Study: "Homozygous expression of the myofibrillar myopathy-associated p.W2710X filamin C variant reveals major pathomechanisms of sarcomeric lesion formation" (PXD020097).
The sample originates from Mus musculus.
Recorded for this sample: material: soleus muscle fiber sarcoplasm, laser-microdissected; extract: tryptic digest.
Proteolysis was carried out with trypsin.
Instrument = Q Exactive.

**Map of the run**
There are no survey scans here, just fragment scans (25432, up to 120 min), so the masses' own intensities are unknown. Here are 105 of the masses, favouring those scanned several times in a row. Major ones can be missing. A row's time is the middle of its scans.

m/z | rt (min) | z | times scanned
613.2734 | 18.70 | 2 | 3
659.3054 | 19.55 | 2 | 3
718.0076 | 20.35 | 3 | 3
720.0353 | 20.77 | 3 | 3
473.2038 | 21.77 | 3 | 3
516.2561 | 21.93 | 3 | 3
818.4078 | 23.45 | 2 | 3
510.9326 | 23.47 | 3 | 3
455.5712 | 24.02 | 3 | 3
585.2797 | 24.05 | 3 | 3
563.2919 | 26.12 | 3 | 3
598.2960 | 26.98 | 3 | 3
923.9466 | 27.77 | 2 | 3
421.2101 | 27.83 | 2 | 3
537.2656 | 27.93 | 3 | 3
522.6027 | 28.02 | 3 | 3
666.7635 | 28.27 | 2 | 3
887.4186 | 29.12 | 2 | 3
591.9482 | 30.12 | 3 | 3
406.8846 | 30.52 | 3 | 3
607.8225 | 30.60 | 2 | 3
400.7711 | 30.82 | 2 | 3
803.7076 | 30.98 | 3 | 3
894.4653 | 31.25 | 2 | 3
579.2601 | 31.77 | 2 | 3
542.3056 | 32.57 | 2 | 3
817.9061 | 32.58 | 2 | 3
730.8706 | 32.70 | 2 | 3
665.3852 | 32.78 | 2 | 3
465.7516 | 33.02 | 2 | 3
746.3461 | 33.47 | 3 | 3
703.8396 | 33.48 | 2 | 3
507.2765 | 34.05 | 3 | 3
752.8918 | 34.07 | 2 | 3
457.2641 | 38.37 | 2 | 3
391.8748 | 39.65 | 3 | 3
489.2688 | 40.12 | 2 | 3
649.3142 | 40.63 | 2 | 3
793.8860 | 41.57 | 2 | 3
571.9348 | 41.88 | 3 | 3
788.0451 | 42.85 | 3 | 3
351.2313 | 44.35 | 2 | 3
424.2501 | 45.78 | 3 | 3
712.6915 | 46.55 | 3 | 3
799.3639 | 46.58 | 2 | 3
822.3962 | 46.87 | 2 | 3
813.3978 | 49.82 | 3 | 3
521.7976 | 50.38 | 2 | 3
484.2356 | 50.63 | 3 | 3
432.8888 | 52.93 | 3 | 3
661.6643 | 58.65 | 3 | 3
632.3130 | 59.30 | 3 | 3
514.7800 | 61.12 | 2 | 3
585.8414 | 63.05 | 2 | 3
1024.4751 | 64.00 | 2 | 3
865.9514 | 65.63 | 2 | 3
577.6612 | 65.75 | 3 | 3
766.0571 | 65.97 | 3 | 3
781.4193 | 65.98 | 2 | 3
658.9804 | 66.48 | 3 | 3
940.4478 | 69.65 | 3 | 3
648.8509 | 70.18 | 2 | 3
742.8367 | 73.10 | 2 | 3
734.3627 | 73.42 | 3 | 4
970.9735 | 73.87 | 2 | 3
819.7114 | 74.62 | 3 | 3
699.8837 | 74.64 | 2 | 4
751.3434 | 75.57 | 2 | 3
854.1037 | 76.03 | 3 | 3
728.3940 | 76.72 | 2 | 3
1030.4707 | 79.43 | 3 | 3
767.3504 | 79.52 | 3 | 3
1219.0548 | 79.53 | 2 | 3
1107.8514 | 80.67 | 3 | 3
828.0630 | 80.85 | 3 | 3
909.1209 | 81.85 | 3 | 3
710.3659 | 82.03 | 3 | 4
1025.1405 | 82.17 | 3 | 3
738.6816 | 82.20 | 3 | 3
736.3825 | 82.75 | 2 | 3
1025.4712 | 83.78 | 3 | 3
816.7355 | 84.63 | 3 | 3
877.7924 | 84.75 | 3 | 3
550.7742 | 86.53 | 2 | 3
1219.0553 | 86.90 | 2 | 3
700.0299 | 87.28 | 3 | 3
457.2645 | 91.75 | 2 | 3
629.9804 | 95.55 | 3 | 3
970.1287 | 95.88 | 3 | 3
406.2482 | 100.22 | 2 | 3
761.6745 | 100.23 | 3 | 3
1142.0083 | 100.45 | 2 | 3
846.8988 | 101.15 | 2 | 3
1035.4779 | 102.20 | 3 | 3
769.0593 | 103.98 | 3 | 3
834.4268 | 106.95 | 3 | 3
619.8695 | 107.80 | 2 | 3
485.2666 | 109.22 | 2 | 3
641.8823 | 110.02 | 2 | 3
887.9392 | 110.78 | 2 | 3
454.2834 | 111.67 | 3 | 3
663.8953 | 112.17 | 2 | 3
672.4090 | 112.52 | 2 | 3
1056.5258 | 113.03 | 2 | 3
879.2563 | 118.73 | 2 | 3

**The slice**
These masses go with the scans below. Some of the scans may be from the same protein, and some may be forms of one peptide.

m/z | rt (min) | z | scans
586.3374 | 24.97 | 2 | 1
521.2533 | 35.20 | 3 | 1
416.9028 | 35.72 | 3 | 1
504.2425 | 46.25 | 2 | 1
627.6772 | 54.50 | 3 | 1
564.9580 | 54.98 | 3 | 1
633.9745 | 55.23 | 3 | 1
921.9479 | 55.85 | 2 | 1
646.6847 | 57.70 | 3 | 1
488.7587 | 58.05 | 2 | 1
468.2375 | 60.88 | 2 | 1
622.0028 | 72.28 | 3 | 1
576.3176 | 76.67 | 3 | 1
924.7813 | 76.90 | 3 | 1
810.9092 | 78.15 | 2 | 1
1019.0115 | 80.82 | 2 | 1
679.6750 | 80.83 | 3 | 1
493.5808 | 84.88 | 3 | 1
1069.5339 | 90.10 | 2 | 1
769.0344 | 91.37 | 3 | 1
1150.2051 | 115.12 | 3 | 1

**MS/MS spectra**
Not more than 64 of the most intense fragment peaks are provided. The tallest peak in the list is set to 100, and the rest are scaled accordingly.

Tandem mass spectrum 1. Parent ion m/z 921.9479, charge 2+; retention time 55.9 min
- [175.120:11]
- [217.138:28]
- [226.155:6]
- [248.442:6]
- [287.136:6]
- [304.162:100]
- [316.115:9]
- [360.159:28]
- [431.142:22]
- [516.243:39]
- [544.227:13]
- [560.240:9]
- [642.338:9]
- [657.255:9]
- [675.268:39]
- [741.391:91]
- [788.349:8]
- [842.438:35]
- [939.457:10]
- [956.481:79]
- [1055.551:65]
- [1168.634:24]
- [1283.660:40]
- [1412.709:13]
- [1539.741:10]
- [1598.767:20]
Plausible peptides:
* MLDAEDIVNTPKPDER | 0.99
Fragment ions:
| m/z | ion |
|---|---|
| 304.162 | y2 |
| 741.391 | y6 |
| 956.481 | y8 |
| 1055.551 | y9 |
| 1283.660 | y11 |
| 675.268 | b6 |
| 516.243 | y4 |
| 842.438 | y7 |
| 360.159 | b3 |
| 217.138 | a2 |
| 1168.634 | y10 |
| 431.142 | int. DAED |
| 1598.767 | y14 |
| 1412.709 | y12 |
| 175.120 | y1 |
| 939.457 | y8-NH3 |
| 1539.741 | b14 |
| 642.338 | y11++ |
| 316.115 | int. DAE |
| 560.240 | b5 |
| 657.255 | b6-H2O |
| 788.349 | b7 |
| 287.136 | y2-NH3 |
| 226.155 | int. PK |

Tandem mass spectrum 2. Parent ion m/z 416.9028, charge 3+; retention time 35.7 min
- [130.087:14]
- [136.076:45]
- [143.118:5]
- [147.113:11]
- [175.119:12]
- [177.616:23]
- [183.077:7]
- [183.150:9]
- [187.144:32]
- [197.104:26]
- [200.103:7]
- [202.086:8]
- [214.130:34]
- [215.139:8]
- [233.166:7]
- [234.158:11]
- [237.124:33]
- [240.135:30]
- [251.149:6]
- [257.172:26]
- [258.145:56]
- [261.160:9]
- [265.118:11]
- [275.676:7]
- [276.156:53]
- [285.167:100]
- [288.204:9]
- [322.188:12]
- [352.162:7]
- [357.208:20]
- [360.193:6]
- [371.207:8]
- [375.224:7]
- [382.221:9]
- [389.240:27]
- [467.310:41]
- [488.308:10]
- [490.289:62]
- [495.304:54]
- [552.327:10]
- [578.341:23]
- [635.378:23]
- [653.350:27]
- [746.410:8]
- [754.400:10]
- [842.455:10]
Plausible peptides:
* GRAPLTYTLEK | 0.99
Fragment ions:
| m/z | ion |
|---|---|
| 285.167 | b3 |
| 490.289 | y4 |
| 258.145 | y2-H2O |
| 495.304 | b5 |
| 276.156 | y2 |
| 136.076 | imm. Y |
| 467.310 | a5 |
| 214.130 | b2 |
| 237.124 | int. TY-CO |
| 187.144 | int. LT-CO |
| 389.240 | y3 |
| 653.350 | y5 |
| 197.104 | b2-NH3 |
| 257.172 | a3 |
| 578.341 | b6-H2O |
| 130.087 | y1-NH3 |
| 265.118 | int. TY |
| 147.113 | y1 |
| 754.400 | y6 |
| 842.455 | b8-H2O |
| 382.221 | b4 |
| 215.139 | int. LT |
| 371.207 | b7-H2O++ |

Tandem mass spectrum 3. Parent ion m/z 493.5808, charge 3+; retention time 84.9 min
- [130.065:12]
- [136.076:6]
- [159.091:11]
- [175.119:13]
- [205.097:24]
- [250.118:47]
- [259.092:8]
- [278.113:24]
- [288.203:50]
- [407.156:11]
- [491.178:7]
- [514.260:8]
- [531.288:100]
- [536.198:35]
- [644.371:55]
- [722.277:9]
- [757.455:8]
Plausible peptides:
* [+57.0215]-GYEEWLLNEIR | 0.75
* something unlisted | 0.25
Fragment ions:
| m/z | ion |
|---|---|
| 531.288 | y4 |
| 644.371 | y5 |
| 288.203 | y2 |
| 250.118 | a2 |
| 536.198 | b4 |
| 278.113 | b2 |
| 175.119 | y1 |
| 159.091 | imm. W |
| 407.156 | b3 |
| 722.277 | b5 |
| 259.092 | int. EE |
| 757.455 | y6 |
| 514.260 | y4-NH3 |
| 136.076 | imm. Y |

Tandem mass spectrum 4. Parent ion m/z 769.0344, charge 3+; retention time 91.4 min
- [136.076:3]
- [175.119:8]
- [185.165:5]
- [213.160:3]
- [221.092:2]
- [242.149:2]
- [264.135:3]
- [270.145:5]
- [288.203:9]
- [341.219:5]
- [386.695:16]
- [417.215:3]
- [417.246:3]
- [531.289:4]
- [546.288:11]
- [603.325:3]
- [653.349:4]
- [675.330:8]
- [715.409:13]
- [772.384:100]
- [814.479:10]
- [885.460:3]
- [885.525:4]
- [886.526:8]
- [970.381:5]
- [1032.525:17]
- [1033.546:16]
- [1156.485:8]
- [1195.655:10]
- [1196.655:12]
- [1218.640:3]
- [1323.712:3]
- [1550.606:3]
Plausible peptides:
* YGSETSDFTVSVFIPEEELR | 0.99
Fragment ions:
| m/z | ion |
|---|---|
| 772.384 | y6 |
| 1032.525 | y8 |
| 386.695 | y6++ |
| 546.288 | y4 |
| 288.203 | y2 |
| 675.330 | y5 |
| 175.119 | y1 |
| 1156.485 | b11-H2O |
| 970.381 | b9-H2O |
| 885.460 | y7 |
| 1218.640 | y10 |
| 417.246 | y3 |
| 136.076 | imm. Y |
| 221.092 | b2 |
Likely co-fragmented peptide: VIQYFAVIAAIGDR, charge 2, m/z 768.43; its peaks: b2 213.160, b3 341.219, y5 531.289, y7 715.409, y8 814.479, y12 1323.712

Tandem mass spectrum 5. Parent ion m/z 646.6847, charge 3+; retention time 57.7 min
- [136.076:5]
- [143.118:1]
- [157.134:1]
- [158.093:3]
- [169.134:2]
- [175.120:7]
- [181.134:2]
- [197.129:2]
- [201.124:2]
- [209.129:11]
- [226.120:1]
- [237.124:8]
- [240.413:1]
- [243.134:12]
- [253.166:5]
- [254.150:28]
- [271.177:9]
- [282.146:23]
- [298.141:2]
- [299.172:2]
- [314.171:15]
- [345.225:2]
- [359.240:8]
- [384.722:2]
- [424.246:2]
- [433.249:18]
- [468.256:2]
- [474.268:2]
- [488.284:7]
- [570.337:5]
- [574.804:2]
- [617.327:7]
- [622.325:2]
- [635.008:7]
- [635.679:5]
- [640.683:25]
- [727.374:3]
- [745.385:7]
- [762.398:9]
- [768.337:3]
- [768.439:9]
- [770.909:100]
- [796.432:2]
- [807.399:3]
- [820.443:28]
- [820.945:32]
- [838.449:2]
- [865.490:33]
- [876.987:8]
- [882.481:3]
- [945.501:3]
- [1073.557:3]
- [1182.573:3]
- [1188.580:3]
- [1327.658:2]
Plausible peptides:
* [+57.0215]-QLVPVRDQSLQEELAR | 0.90
Fragment ions:
| m/z | ion |
|---|---|
| 770.909 | y13++ |
| 865.490 | b7 |
| 820.945 | y14++ isotope |
| 820.443 | y14++ |
| 640.683 | p-H2O+++ |
| 282.146 | b2-NH3 |
| 433.249 | b7++ |
| 314.171 | int. ELA |
| 243.134 | int. EL |
| 762.398 | y13-NH3++ |
| 271.177 | a2 |
| 359.240 | y3 |
| 876.987 | y15++ |
| 175.120 | y1 |
| 488.284 | y4 |
| 617.327 | y5 |
| 745.385 | y6 |
| 158.093 | a1 |
| 945.501 | y8 |
| 1188.580 | y10 |
| 727.374 | y6-H2O |
| 1073.557 | y9 |
| 197.129 | int. VP |
| 201.124 | int. SL |
| 1327.658 | y11-NH3 |
| 468.256 | int. PVRD |
| 169.134 | int. VP-CO |
| 299.172 | b2 |
| 424.246 | b7-H2O++ |

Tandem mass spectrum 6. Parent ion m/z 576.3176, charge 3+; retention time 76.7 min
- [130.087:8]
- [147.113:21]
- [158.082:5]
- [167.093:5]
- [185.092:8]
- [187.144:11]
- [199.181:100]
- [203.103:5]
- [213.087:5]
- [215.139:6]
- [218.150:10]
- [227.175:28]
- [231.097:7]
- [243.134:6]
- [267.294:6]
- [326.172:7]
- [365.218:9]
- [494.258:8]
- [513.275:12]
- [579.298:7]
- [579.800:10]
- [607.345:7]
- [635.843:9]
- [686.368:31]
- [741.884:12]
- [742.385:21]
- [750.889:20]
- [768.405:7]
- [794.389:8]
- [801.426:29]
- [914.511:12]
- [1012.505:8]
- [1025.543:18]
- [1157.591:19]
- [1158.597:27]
Plausible peptides:
* LLETIDQLH[+57.0215]LEFAK | 0.90
Fragment ions:
| m/z | ion |
|---|---|
| 199.181 | a2 |
| 686.368 | y11++ |
| 801.426 | y6 |
| 227.175 | b2 |
| 147.113 | y1 |
| 742.385 | y12-H2O++ isotope |
| 750.889 | y12++ |
| 1157.591 | y9 |
| 1025.543 | y8-NH3 |
| 513.275 | y8-NH3++ |
| 741.884 | y12-H2O++ |
| 914.511 | y7 |
| 187.144 | int. TI-CO |
| 218.150 | y2 |
| 579.800 | y9++ isotope |
| 365.218 | y3 |
| 635.843 | y10++ |
| 130.087 | y1-NH3 |
| 494.258 | y4 |
| 607.345 | y5 |
| 579.298 | y9++ |
| 231.097 | int. ET |
| 243.134 | int. LE |
| 215.139 | int. TI |
| 203.103 | int. ET-CO |
| 213.087 | int. ET-H2O |

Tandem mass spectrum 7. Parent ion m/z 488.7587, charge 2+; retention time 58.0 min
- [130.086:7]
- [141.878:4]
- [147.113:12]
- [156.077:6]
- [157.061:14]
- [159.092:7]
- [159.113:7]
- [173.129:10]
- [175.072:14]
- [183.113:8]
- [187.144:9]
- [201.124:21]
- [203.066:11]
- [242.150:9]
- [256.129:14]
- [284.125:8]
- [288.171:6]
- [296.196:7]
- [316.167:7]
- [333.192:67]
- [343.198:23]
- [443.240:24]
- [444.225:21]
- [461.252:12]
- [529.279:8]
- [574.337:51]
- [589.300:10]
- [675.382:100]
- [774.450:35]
Plausible peptides: no reliable match

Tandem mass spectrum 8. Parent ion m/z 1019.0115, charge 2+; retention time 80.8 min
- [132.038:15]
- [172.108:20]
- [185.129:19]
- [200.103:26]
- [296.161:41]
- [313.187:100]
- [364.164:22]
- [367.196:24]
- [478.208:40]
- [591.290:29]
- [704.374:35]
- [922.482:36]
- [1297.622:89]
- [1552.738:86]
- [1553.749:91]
Plausible peptides:
* QALATPSAPYDFALLNC[+57.0215]GK | 0.99
Fragment ions:
| m/z | ion |
|---|---|
| 313.187 | b3 |
| 1553.749 | y14 isotope |
| 1297.622 | y11 |
| 1552.738 | y14 |
| 296.161 | b3-NH3 |
| 478.208 | y4 |
| 922.482 | y8 |
| 704.374 | y6 |
| 591.290 | y5 |
| 200.103 | b2 |
| 367.196 | b4-NH3 |
| 364.164 | y3 |
| 172.108 | a2 |
| 185.129 | int. AL |

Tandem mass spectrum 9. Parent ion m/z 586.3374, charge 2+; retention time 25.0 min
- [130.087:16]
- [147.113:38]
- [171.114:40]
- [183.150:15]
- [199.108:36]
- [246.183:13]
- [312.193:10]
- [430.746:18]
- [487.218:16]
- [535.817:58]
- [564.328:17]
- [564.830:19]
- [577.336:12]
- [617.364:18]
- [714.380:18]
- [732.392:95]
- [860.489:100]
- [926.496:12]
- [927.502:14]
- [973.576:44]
Plausible peptides:
* TPIKDAATGAVK | 0.99
Fragment ions:
| m/z | ion |
|---|---|
| 860.489 | y9 |
| 732.392 | y8 |
| 535.817 | y11++ |
| 973.576 | y10 |
| 171.114 | a2 |
| 147.113 | y1 |
| 199.108 | b2 |
| 430.746 | y9++ |
| 617.364 | y7 |
| 714.380 | y8-H2O |
| 130.087 | y1-NH3 |
| 927.502 | b10 isotope |
| 246.183 | y2 |
| 926.496 | b10 |
| 577.336 | p-H2O++ |
| 312.193 | b3 |

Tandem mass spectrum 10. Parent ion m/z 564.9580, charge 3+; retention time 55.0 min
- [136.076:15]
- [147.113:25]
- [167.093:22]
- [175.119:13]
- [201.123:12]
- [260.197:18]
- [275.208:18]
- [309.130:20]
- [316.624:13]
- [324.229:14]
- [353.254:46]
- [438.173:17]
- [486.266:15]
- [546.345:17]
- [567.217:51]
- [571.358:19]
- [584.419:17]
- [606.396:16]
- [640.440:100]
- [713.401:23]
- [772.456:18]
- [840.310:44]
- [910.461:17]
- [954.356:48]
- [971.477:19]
Plausible peptides:
* [+57.0215]-HNEETGDNVGPLIIK | 0.60
* H[+57.0215]NEETGDNVGPLIIK | 0.10
* something unlisted | 0.30
The fragments leave the site open.
Fragment ions for the first candidate:
| m/z | ion |
|---|---|
| 640.440 | y6 |
| 567.217 | b4 |
| 954.356 | b8 |
| 840.310 | b7 |
| 147.113 | y1 |
| 167.093 | a1 |
| 309.130 | b2 |
| 260.197 | y2 |
| 438.173 | b3 |
| 324.229 | int. PLI |

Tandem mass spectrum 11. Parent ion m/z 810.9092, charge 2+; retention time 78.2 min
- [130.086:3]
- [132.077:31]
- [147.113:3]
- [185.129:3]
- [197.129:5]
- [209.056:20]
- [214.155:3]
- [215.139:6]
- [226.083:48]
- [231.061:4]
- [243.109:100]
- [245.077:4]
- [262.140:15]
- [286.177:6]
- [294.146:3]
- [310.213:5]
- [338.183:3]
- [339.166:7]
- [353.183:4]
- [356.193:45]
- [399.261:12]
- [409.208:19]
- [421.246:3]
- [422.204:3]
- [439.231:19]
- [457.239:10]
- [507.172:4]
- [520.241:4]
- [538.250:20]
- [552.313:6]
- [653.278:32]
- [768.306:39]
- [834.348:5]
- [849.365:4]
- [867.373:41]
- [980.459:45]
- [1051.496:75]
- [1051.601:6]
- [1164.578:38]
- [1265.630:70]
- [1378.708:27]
Plausible peptides:
* NQITLALVDDEFDK | 0.99
Fragment ions:
| m/z | ion |
|---|---|
| 243.109 | b2 |
| 1051.496 | y9 |
| 1265.630 | y11 |
| 226.083 | b2-NH3 |
| 356.193 | b3 |
| 980.459 | y8 |
| 867.373 | y7 |
| 768.306 | y6 |
| 1164.578 | y10 |
| 653.278 | y5 |
| 1378.708 | y12 |
| 538.250 | y4 |
| 439.231 | b4-H2O |
| 409.208 | y3 |
| 262.140 | y2 |
| 399.261 | int. ITLA |
| 457.239 | b4 |
| 339.166 | b3-NH3 |
| 286.177 | int. TLA |
| 552.313 | b5-H2O |
| 215.139 | int. IT |
| 197.129 | int. IT-H2O |
| 849.365 | y7-H2O |
| 245.077 | int. DE |
| 507.172 | int. DDEF |
| 520.241 | y4-H2O |
| 231.061 | int. DD |
| 338.183 | b3-H2O |
| 147.113 | y1 |
| 185.129 | int. LA |
| 130.086 | y1-NH3 |

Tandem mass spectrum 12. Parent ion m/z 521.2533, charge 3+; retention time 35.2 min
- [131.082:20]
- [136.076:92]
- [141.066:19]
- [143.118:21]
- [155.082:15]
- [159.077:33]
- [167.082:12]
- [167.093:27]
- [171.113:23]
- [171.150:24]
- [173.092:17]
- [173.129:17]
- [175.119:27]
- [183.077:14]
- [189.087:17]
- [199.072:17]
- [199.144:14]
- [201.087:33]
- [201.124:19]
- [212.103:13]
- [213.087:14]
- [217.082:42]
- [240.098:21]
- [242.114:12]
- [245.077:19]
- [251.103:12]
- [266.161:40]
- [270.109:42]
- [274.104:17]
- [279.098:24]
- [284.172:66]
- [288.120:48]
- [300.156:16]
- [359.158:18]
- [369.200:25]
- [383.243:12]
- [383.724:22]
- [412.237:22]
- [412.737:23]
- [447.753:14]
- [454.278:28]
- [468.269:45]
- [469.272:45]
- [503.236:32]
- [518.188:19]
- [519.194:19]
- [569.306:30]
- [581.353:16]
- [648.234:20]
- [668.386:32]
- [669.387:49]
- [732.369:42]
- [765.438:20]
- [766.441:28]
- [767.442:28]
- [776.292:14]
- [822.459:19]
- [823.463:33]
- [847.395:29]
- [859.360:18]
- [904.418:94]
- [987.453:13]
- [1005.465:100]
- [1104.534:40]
Plausible peptides:
* ASEAVVTGDYDAVHK | 0.99
Fragment ions:
| m/z | ion |
|---|---|
| 1005.465 | y9 |
| 904.418 | y8 |
| 136.076 | imm. Y |
| 284.172 | y2 |
| 288.120 | b3 |
| 732.369 | y6 |
| 217.082 | int. SE |
| 270.109 | b3-H2O |
| 1104.534 | y10 |
| 266.161 | y2-H2O |
| 201.087 | int. EA |
| 159.077 | b2 |
| 503.236 | y9++ |
| 569.306 | y5 |
| 847.395 | y7 |
| 454.278 | y4 |
| 279.098 | int. DY |
| 171.150 | int. VV-CO |
| 171.113 | int. AV |
| 143.118 | int. AV-CO |
| 131.082 | a2 |
| 201.124 | int. VT |
| 141.066 | b2-H2O |
| 359.158 | b4 |
| 173.129 | int. VT-CO |
| 199.072 | int. SE-H2O |
| 189.087 | int. SE-CO |
| 173.092 | int. EA-CO |
| 274.104 | int. TGD |
| 300.156 | int. EAV |
| 199.144 | int. VV |
| 183.077 | int. EA-H2O |
| 987.453 | y9-H2O |
| 251.103 | int. DY-CO |
| 383.243 | y3 |

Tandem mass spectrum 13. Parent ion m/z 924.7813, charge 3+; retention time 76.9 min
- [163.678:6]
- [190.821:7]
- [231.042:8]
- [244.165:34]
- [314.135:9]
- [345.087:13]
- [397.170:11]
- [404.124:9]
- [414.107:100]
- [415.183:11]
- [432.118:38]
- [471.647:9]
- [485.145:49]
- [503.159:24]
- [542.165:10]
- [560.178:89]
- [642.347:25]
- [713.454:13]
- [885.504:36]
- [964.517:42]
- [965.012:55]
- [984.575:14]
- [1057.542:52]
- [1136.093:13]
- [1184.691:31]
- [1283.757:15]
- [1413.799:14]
Plausible peptides:
* C[+39.9949]SNSAGVGEPSETTEVTVVGDKLDIPK | 0.70
* something unlisted | 0.30
Fragment ions:
| m/z | ion |
|---|---|
| 414.107 | b4-H2O |
| 560.178 | b6 |
| 965.012 | y18++ isotope |
| 1057.542 | y20++ |
| 485.145 | b5-H2O |
| 964.517 | y18++ |
| 432.118 | b4 |
| 885.504 | y8 |
| 244.165 | y2 |
| 1184.691 | y11 |
| 503.159 | b5 |
| 1283.757 | y12 |
| 984.575 | y9 |
| 713.454 | y6 |
| 345.087 | b3 |
| 415.183 | int. PSET |
| 542.165 | b6-H2O |
| 404.124 | a4 |
| 314.135 | int. EPS |
| 231.042 | b2 |

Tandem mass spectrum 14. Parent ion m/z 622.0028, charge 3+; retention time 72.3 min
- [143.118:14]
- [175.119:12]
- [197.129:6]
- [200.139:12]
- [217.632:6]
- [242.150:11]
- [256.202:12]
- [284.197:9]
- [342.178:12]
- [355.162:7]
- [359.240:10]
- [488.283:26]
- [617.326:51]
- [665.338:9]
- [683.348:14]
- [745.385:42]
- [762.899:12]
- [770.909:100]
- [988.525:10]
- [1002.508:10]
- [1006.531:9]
Compared with scan 5, this peptide measures about 74.05 Da lighter. Recurring here: scan 5's y1, y3, y4, y5, y6 and y13++.
Plausible peptides:
* [-17.0265]-QLVPVRDQSLQEELAR | 0.90
Fragment ions:
| m/z | ion |
|---|---|
| 770.909 | y13++ |
| 617.326 | y5 |
| 745.385 | y6 |
| 488.283 | y4 |
| 683.348 | int. PVRDQS |
| 175.119 | y1 |
| 242.150 | int. LQ |
| 988.525 | b9-H2O |
| 359.240 | y3 |
| 1006.531 | b9 |
| 197.129 | a2 |

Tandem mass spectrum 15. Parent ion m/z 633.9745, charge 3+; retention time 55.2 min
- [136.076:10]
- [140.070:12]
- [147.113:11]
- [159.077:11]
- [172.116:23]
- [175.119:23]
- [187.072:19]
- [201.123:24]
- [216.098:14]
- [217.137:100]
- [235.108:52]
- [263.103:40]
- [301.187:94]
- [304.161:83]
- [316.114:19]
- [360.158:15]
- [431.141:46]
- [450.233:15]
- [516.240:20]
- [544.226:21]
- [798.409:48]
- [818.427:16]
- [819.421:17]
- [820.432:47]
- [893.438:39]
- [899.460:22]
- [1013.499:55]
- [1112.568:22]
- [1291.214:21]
Relative to scan 1, this peptide measures about 57.02 Da heavier. Recurring here: scan 1's b3, y1, y2 and y4. Shifted by that mass: that scan's y6 to 798.409, y7 to 899.460, y8 to 1013.499, y9 to 1112.568.
Plausible peptides:
* MLDAEDIVNTPK[+57.0215]PDER | 0.70
* something unlisted | 0.30
Fragment ions:
| m/z | ion |
|---|---|
| 217.137 | a2 |
| 304.161 | y2 |
| 1013.499 | y8 |
| 798.409 | y6 |
| 431.141 | int. DAED |
| 175.119 | y1 |
| 1112.568 | y9 |
| 899.460 | y7 |
| 516.240 | y4 |
| 316.114 | int. DAE |
| 187.072 | int. DA |
| 360.158 | b3 |
| 450.233 | y7++ |
| 216.098 | int. NT |
| 159.077 | int. DA-CO |

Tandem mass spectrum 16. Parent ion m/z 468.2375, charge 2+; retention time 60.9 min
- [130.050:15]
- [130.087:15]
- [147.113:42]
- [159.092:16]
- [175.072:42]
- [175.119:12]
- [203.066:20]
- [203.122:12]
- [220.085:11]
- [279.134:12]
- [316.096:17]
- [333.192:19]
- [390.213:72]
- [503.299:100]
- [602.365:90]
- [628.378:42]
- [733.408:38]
Plausible peptides:
* DSMVLGWK | 0.99
Fragment ions:
| m/z | ion |
|---|---|
| 503.299 | y4 |
| 602.365 | y5 |
| 390.213 | y3 |
| 175.072 | a2 |
| 147.113 | y1 |
| 733.408 | y6 |
| 203.066 | b2 |
| 333.192 | y2 |
| 316.096 | b3-H2O |
| 159.092 | imm. W |
| 130.087 | y1-NH3 |

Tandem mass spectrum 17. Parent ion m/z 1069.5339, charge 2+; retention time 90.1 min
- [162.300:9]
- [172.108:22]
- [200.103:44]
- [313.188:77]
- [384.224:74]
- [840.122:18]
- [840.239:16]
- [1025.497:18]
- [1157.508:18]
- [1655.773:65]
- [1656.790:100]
Plausible peptides:
* [+57.0215]-AAIAVPSAPYDITC[+57.0215]LESFR | 0.40
* something unlisted | 0.60
Fragment ions:
| m/z | ion |
|---|---|
| 1656.790 | y14 isotope |
| 313.188 | b3 |
| 384.224 | b4 |
| 1655.773 | y14 |
| 200.103 | b2 |
| 172.108 | a2 |
| 1025.497 | y8 |

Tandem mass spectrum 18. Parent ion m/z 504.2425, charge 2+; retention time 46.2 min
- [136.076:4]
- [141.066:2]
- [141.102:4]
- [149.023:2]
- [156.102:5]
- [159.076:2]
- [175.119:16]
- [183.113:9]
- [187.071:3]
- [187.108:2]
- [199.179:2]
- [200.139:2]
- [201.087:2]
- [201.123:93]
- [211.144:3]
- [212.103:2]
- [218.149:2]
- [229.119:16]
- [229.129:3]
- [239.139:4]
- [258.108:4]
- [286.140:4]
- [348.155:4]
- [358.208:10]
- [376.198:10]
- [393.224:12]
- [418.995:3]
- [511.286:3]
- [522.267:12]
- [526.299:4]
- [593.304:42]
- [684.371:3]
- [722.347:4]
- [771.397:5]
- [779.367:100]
Plausible peptides:
* DLGEAEFAR | 0.99
Fragment ions:
| m/z | ion |
|---|---|
| 779.367 | y7 |
| 201.123 | a2 |
| 593.304 | y5 |
| 229.119 | b2 |
| 175.119 | y1 |
| 393.224 | y3 |
| 522.267 | y4 |
| 376.198 | y3-NH3 |
| 722.347 | y6 |
| 258.108 | int. GEA |
| 286.140 | b3 |
| 348.155 | int. AEF |
| 229.129 | y2-NH3 |
| 187.071 | int. GE |
| 201.087 | int. EA |
| 159.076 | int. GE-CO |

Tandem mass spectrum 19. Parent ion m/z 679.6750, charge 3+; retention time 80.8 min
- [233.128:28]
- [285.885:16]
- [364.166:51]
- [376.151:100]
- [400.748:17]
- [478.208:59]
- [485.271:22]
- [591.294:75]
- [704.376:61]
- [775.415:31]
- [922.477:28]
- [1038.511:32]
The same neutral mass as scan 8, at another charge and at about the same time. Recurring here: that scan's y3, y4, y5, y6 and y8.
Plausible peptides:
* QALATPSAPYDFALLNC[+57.0215]GK | 0.90
Fragment ions:
| m/z | ion |
|---|---|
| 376.151 | int. PYD |
| 591.294 | y5 |
| 704.376 | y6 |
| 478.208 | y4 |
| 364.166 | y3 |
| 775.415 | y7 |
| 922.477 | y8 |
| 485.271 | b5 |

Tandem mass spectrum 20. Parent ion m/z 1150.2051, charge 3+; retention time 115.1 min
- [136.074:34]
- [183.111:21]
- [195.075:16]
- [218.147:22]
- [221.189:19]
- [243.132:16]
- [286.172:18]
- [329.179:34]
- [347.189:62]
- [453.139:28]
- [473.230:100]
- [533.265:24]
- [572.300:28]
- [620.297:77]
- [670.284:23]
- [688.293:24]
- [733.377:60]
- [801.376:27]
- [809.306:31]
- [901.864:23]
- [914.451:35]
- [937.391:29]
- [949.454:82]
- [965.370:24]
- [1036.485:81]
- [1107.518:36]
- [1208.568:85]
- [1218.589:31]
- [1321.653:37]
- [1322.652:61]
Plausible peptides:
* SSEEEQQFSSEDYALAAALALTASSELSWEAK | 0.90
Fragment ions:
| m/z | ion |
|---|---|
| 1208.568 | y11 |
| 949.454 | y8 |
| 1036.485 | y9 |
| 620.297 | y5 |
| 347.189 | y3 |
| 733.377 | y6 |
| 1321.653 | y12 |
| 1107.518 | y10 |
| 136.074 | imm. Y |
| 329.179 | y3-H2O |
| 533.265 | y4 |
| 965.370 | b8 |
| 218.147 | y2 |
| 286.172 | int. ALT |
| 243.132 | int. EL |

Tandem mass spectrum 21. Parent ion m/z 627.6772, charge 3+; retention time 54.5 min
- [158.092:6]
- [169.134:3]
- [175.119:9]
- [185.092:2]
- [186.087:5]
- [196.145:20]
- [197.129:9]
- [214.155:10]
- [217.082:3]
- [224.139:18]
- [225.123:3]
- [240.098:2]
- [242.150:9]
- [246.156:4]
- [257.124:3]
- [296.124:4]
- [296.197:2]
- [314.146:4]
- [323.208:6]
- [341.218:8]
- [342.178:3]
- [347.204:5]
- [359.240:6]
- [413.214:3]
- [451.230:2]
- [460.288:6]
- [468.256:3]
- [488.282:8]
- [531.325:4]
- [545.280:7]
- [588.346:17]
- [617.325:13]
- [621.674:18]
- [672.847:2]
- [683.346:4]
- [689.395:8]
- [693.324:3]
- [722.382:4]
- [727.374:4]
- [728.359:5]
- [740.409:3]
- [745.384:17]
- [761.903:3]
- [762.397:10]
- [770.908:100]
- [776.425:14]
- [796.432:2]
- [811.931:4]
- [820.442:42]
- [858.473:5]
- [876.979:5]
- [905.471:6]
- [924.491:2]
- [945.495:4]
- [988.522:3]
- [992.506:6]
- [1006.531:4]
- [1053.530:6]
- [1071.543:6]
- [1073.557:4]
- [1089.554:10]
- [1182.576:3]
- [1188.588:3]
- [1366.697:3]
Relative to scan 5, the neutral mass is about 57.02 Da lighter. Recurring here: scan 5's y5, y6, y8, y9, y10, y13++, y14++ and y15++. Moved by the same mass: that scan's b2 to 242.150.
Plausible peptides:
* QLVPVRDQSLQEELAR | 0.99
Fragment ions:
| m/z | ion |
|---|---|
| 770.908 | y13++ |
| 820.442 | y14++ |
| 621.674 | p-H2O+++ |
| 224.139 | b2-H2O |
| 745.384 | y6 |
| 617.325 | y5 |
| 214.155 | a2 |
| 762.397 | y13-NH3++ |
| 242.150 | b2 |
| 175.119 | y1 |
| 197.129 | int. VP |
| 488.282 | y4 |
| 341.218 | b3 |
| 323.208 | b3-H2O |
| 359.240 | y3 |
| 158.092 | y1-NH3 |
| 728.359 | y6-NH3 |
| 876.979 | y15++ |
| 858.473 | y7 |
| 945.495 | y8 |
| 1006.531 | b9-NH3 |
| 1073.557 | y9 |
| 683.346 | int. PVRDQS |
| 722.382 | y12++ |
| 811.931 | y14-NH3++ |
| 246.156 | y2 |
| 727.374 | y6-H2O |
| 1188.588 | y10 |
| 169.134 | int. VP-CO |
| 468.256 | int. PVRD |
| 225.123 | b2-NH3 |
| 761.903 | b13++ |
| 296.197 | int. VPV |
| 672.847 | y11++ |

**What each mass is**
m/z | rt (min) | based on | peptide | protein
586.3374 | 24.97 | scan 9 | TPIKDAATGAVK | Acadvl
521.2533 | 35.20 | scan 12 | ASEAVVTGDYDAVHK | Myom3
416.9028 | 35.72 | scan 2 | GRAPLTYTLEK | Myom3
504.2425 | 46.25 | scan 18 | DLGEAEFAR | Actn2
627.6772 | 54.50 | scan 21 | QLVPVRDQSLQEELAR | Actn2
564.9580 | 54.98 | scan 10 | [+57.0215]-HNEETGDNVGPLIIK (uncertain) | Cisd1, if the peptide is right
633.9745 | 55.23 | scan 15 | MLDAEDIVNTPK[+57.0215]PDER (uncertain) | Actn2, if the peptide is right
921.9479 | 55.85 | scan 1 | MLDAEDIVNTPKPDER | Actn2
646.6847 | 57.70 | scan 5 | [+57.0215]-QLVPVRDQSLQEELAR | Actn2
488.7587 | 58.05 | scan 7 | no label | -
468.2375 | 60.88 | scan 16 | DSMVLGWK | Myom1
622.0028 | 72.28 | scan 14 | [-17.0265]-QLVPVRDQSLQEELAR | Actn2
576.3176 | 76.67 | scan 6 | LLETIDQLH[+57.0215]LEFAK | Actn2
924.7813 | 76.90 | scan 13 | C[+39.9949]SNSAGVGEPSETTEVTVVGDKLDIPK (uncertain) | Myom1, if the peptide is right
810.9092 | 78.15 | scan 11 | NQITLALVDDEFDK | Myom3
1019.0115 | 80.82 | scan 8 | QALATPSAPYDFALLNC[+57.0215]GK | Myom3
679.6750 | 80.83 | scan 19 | QALATPSAPYDFALLNC[+57.0215]GK | Myom3
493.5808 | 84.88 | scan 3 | [+57.0215]-GYEEWLLNEIR (uncertain) | Actn2 (or a close relative), if the peptide is right
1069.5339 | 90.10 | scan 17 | [+57.0215]-AAIAVPSAPYDITC[+57.0215]LESFR (only a guess) | a variant or close relative of Myom1, if the peptide is right
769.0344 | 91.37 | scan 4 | YGSETSDFTVSVFIPEEELR | Myom1
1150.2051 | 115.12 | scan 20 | SSEEEQQFSSEDYALAAALALTASSELSWEAK | Myom3

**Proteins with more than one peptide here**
- Scans 1, 5, 6, 14, 18 and 21: 4 peptides of Alpha-actinin-2 (Actn2, Q9JI91). These scans cover residues 228-243, 510-523, 616-631 and 788-796 of its 894 residues. Scans 3 and 15 may belong here too.
- Scans 2, 8, 11, 12, 19 and 20: 5 peptides of Myomesin-3 (Myom3, A2ABU4). These scans cover residues 53-84, 462-476, 529-539, 697-715 and 1091-1104 of its 1439 residues.
- Scans 4 and 16: 2 peptides of Myomesin-1 (Myom1, Q62234). These scans cover residues 930-937 and 1634-1653 of its 1667 residues. Scans 13 and 17 may belong here too.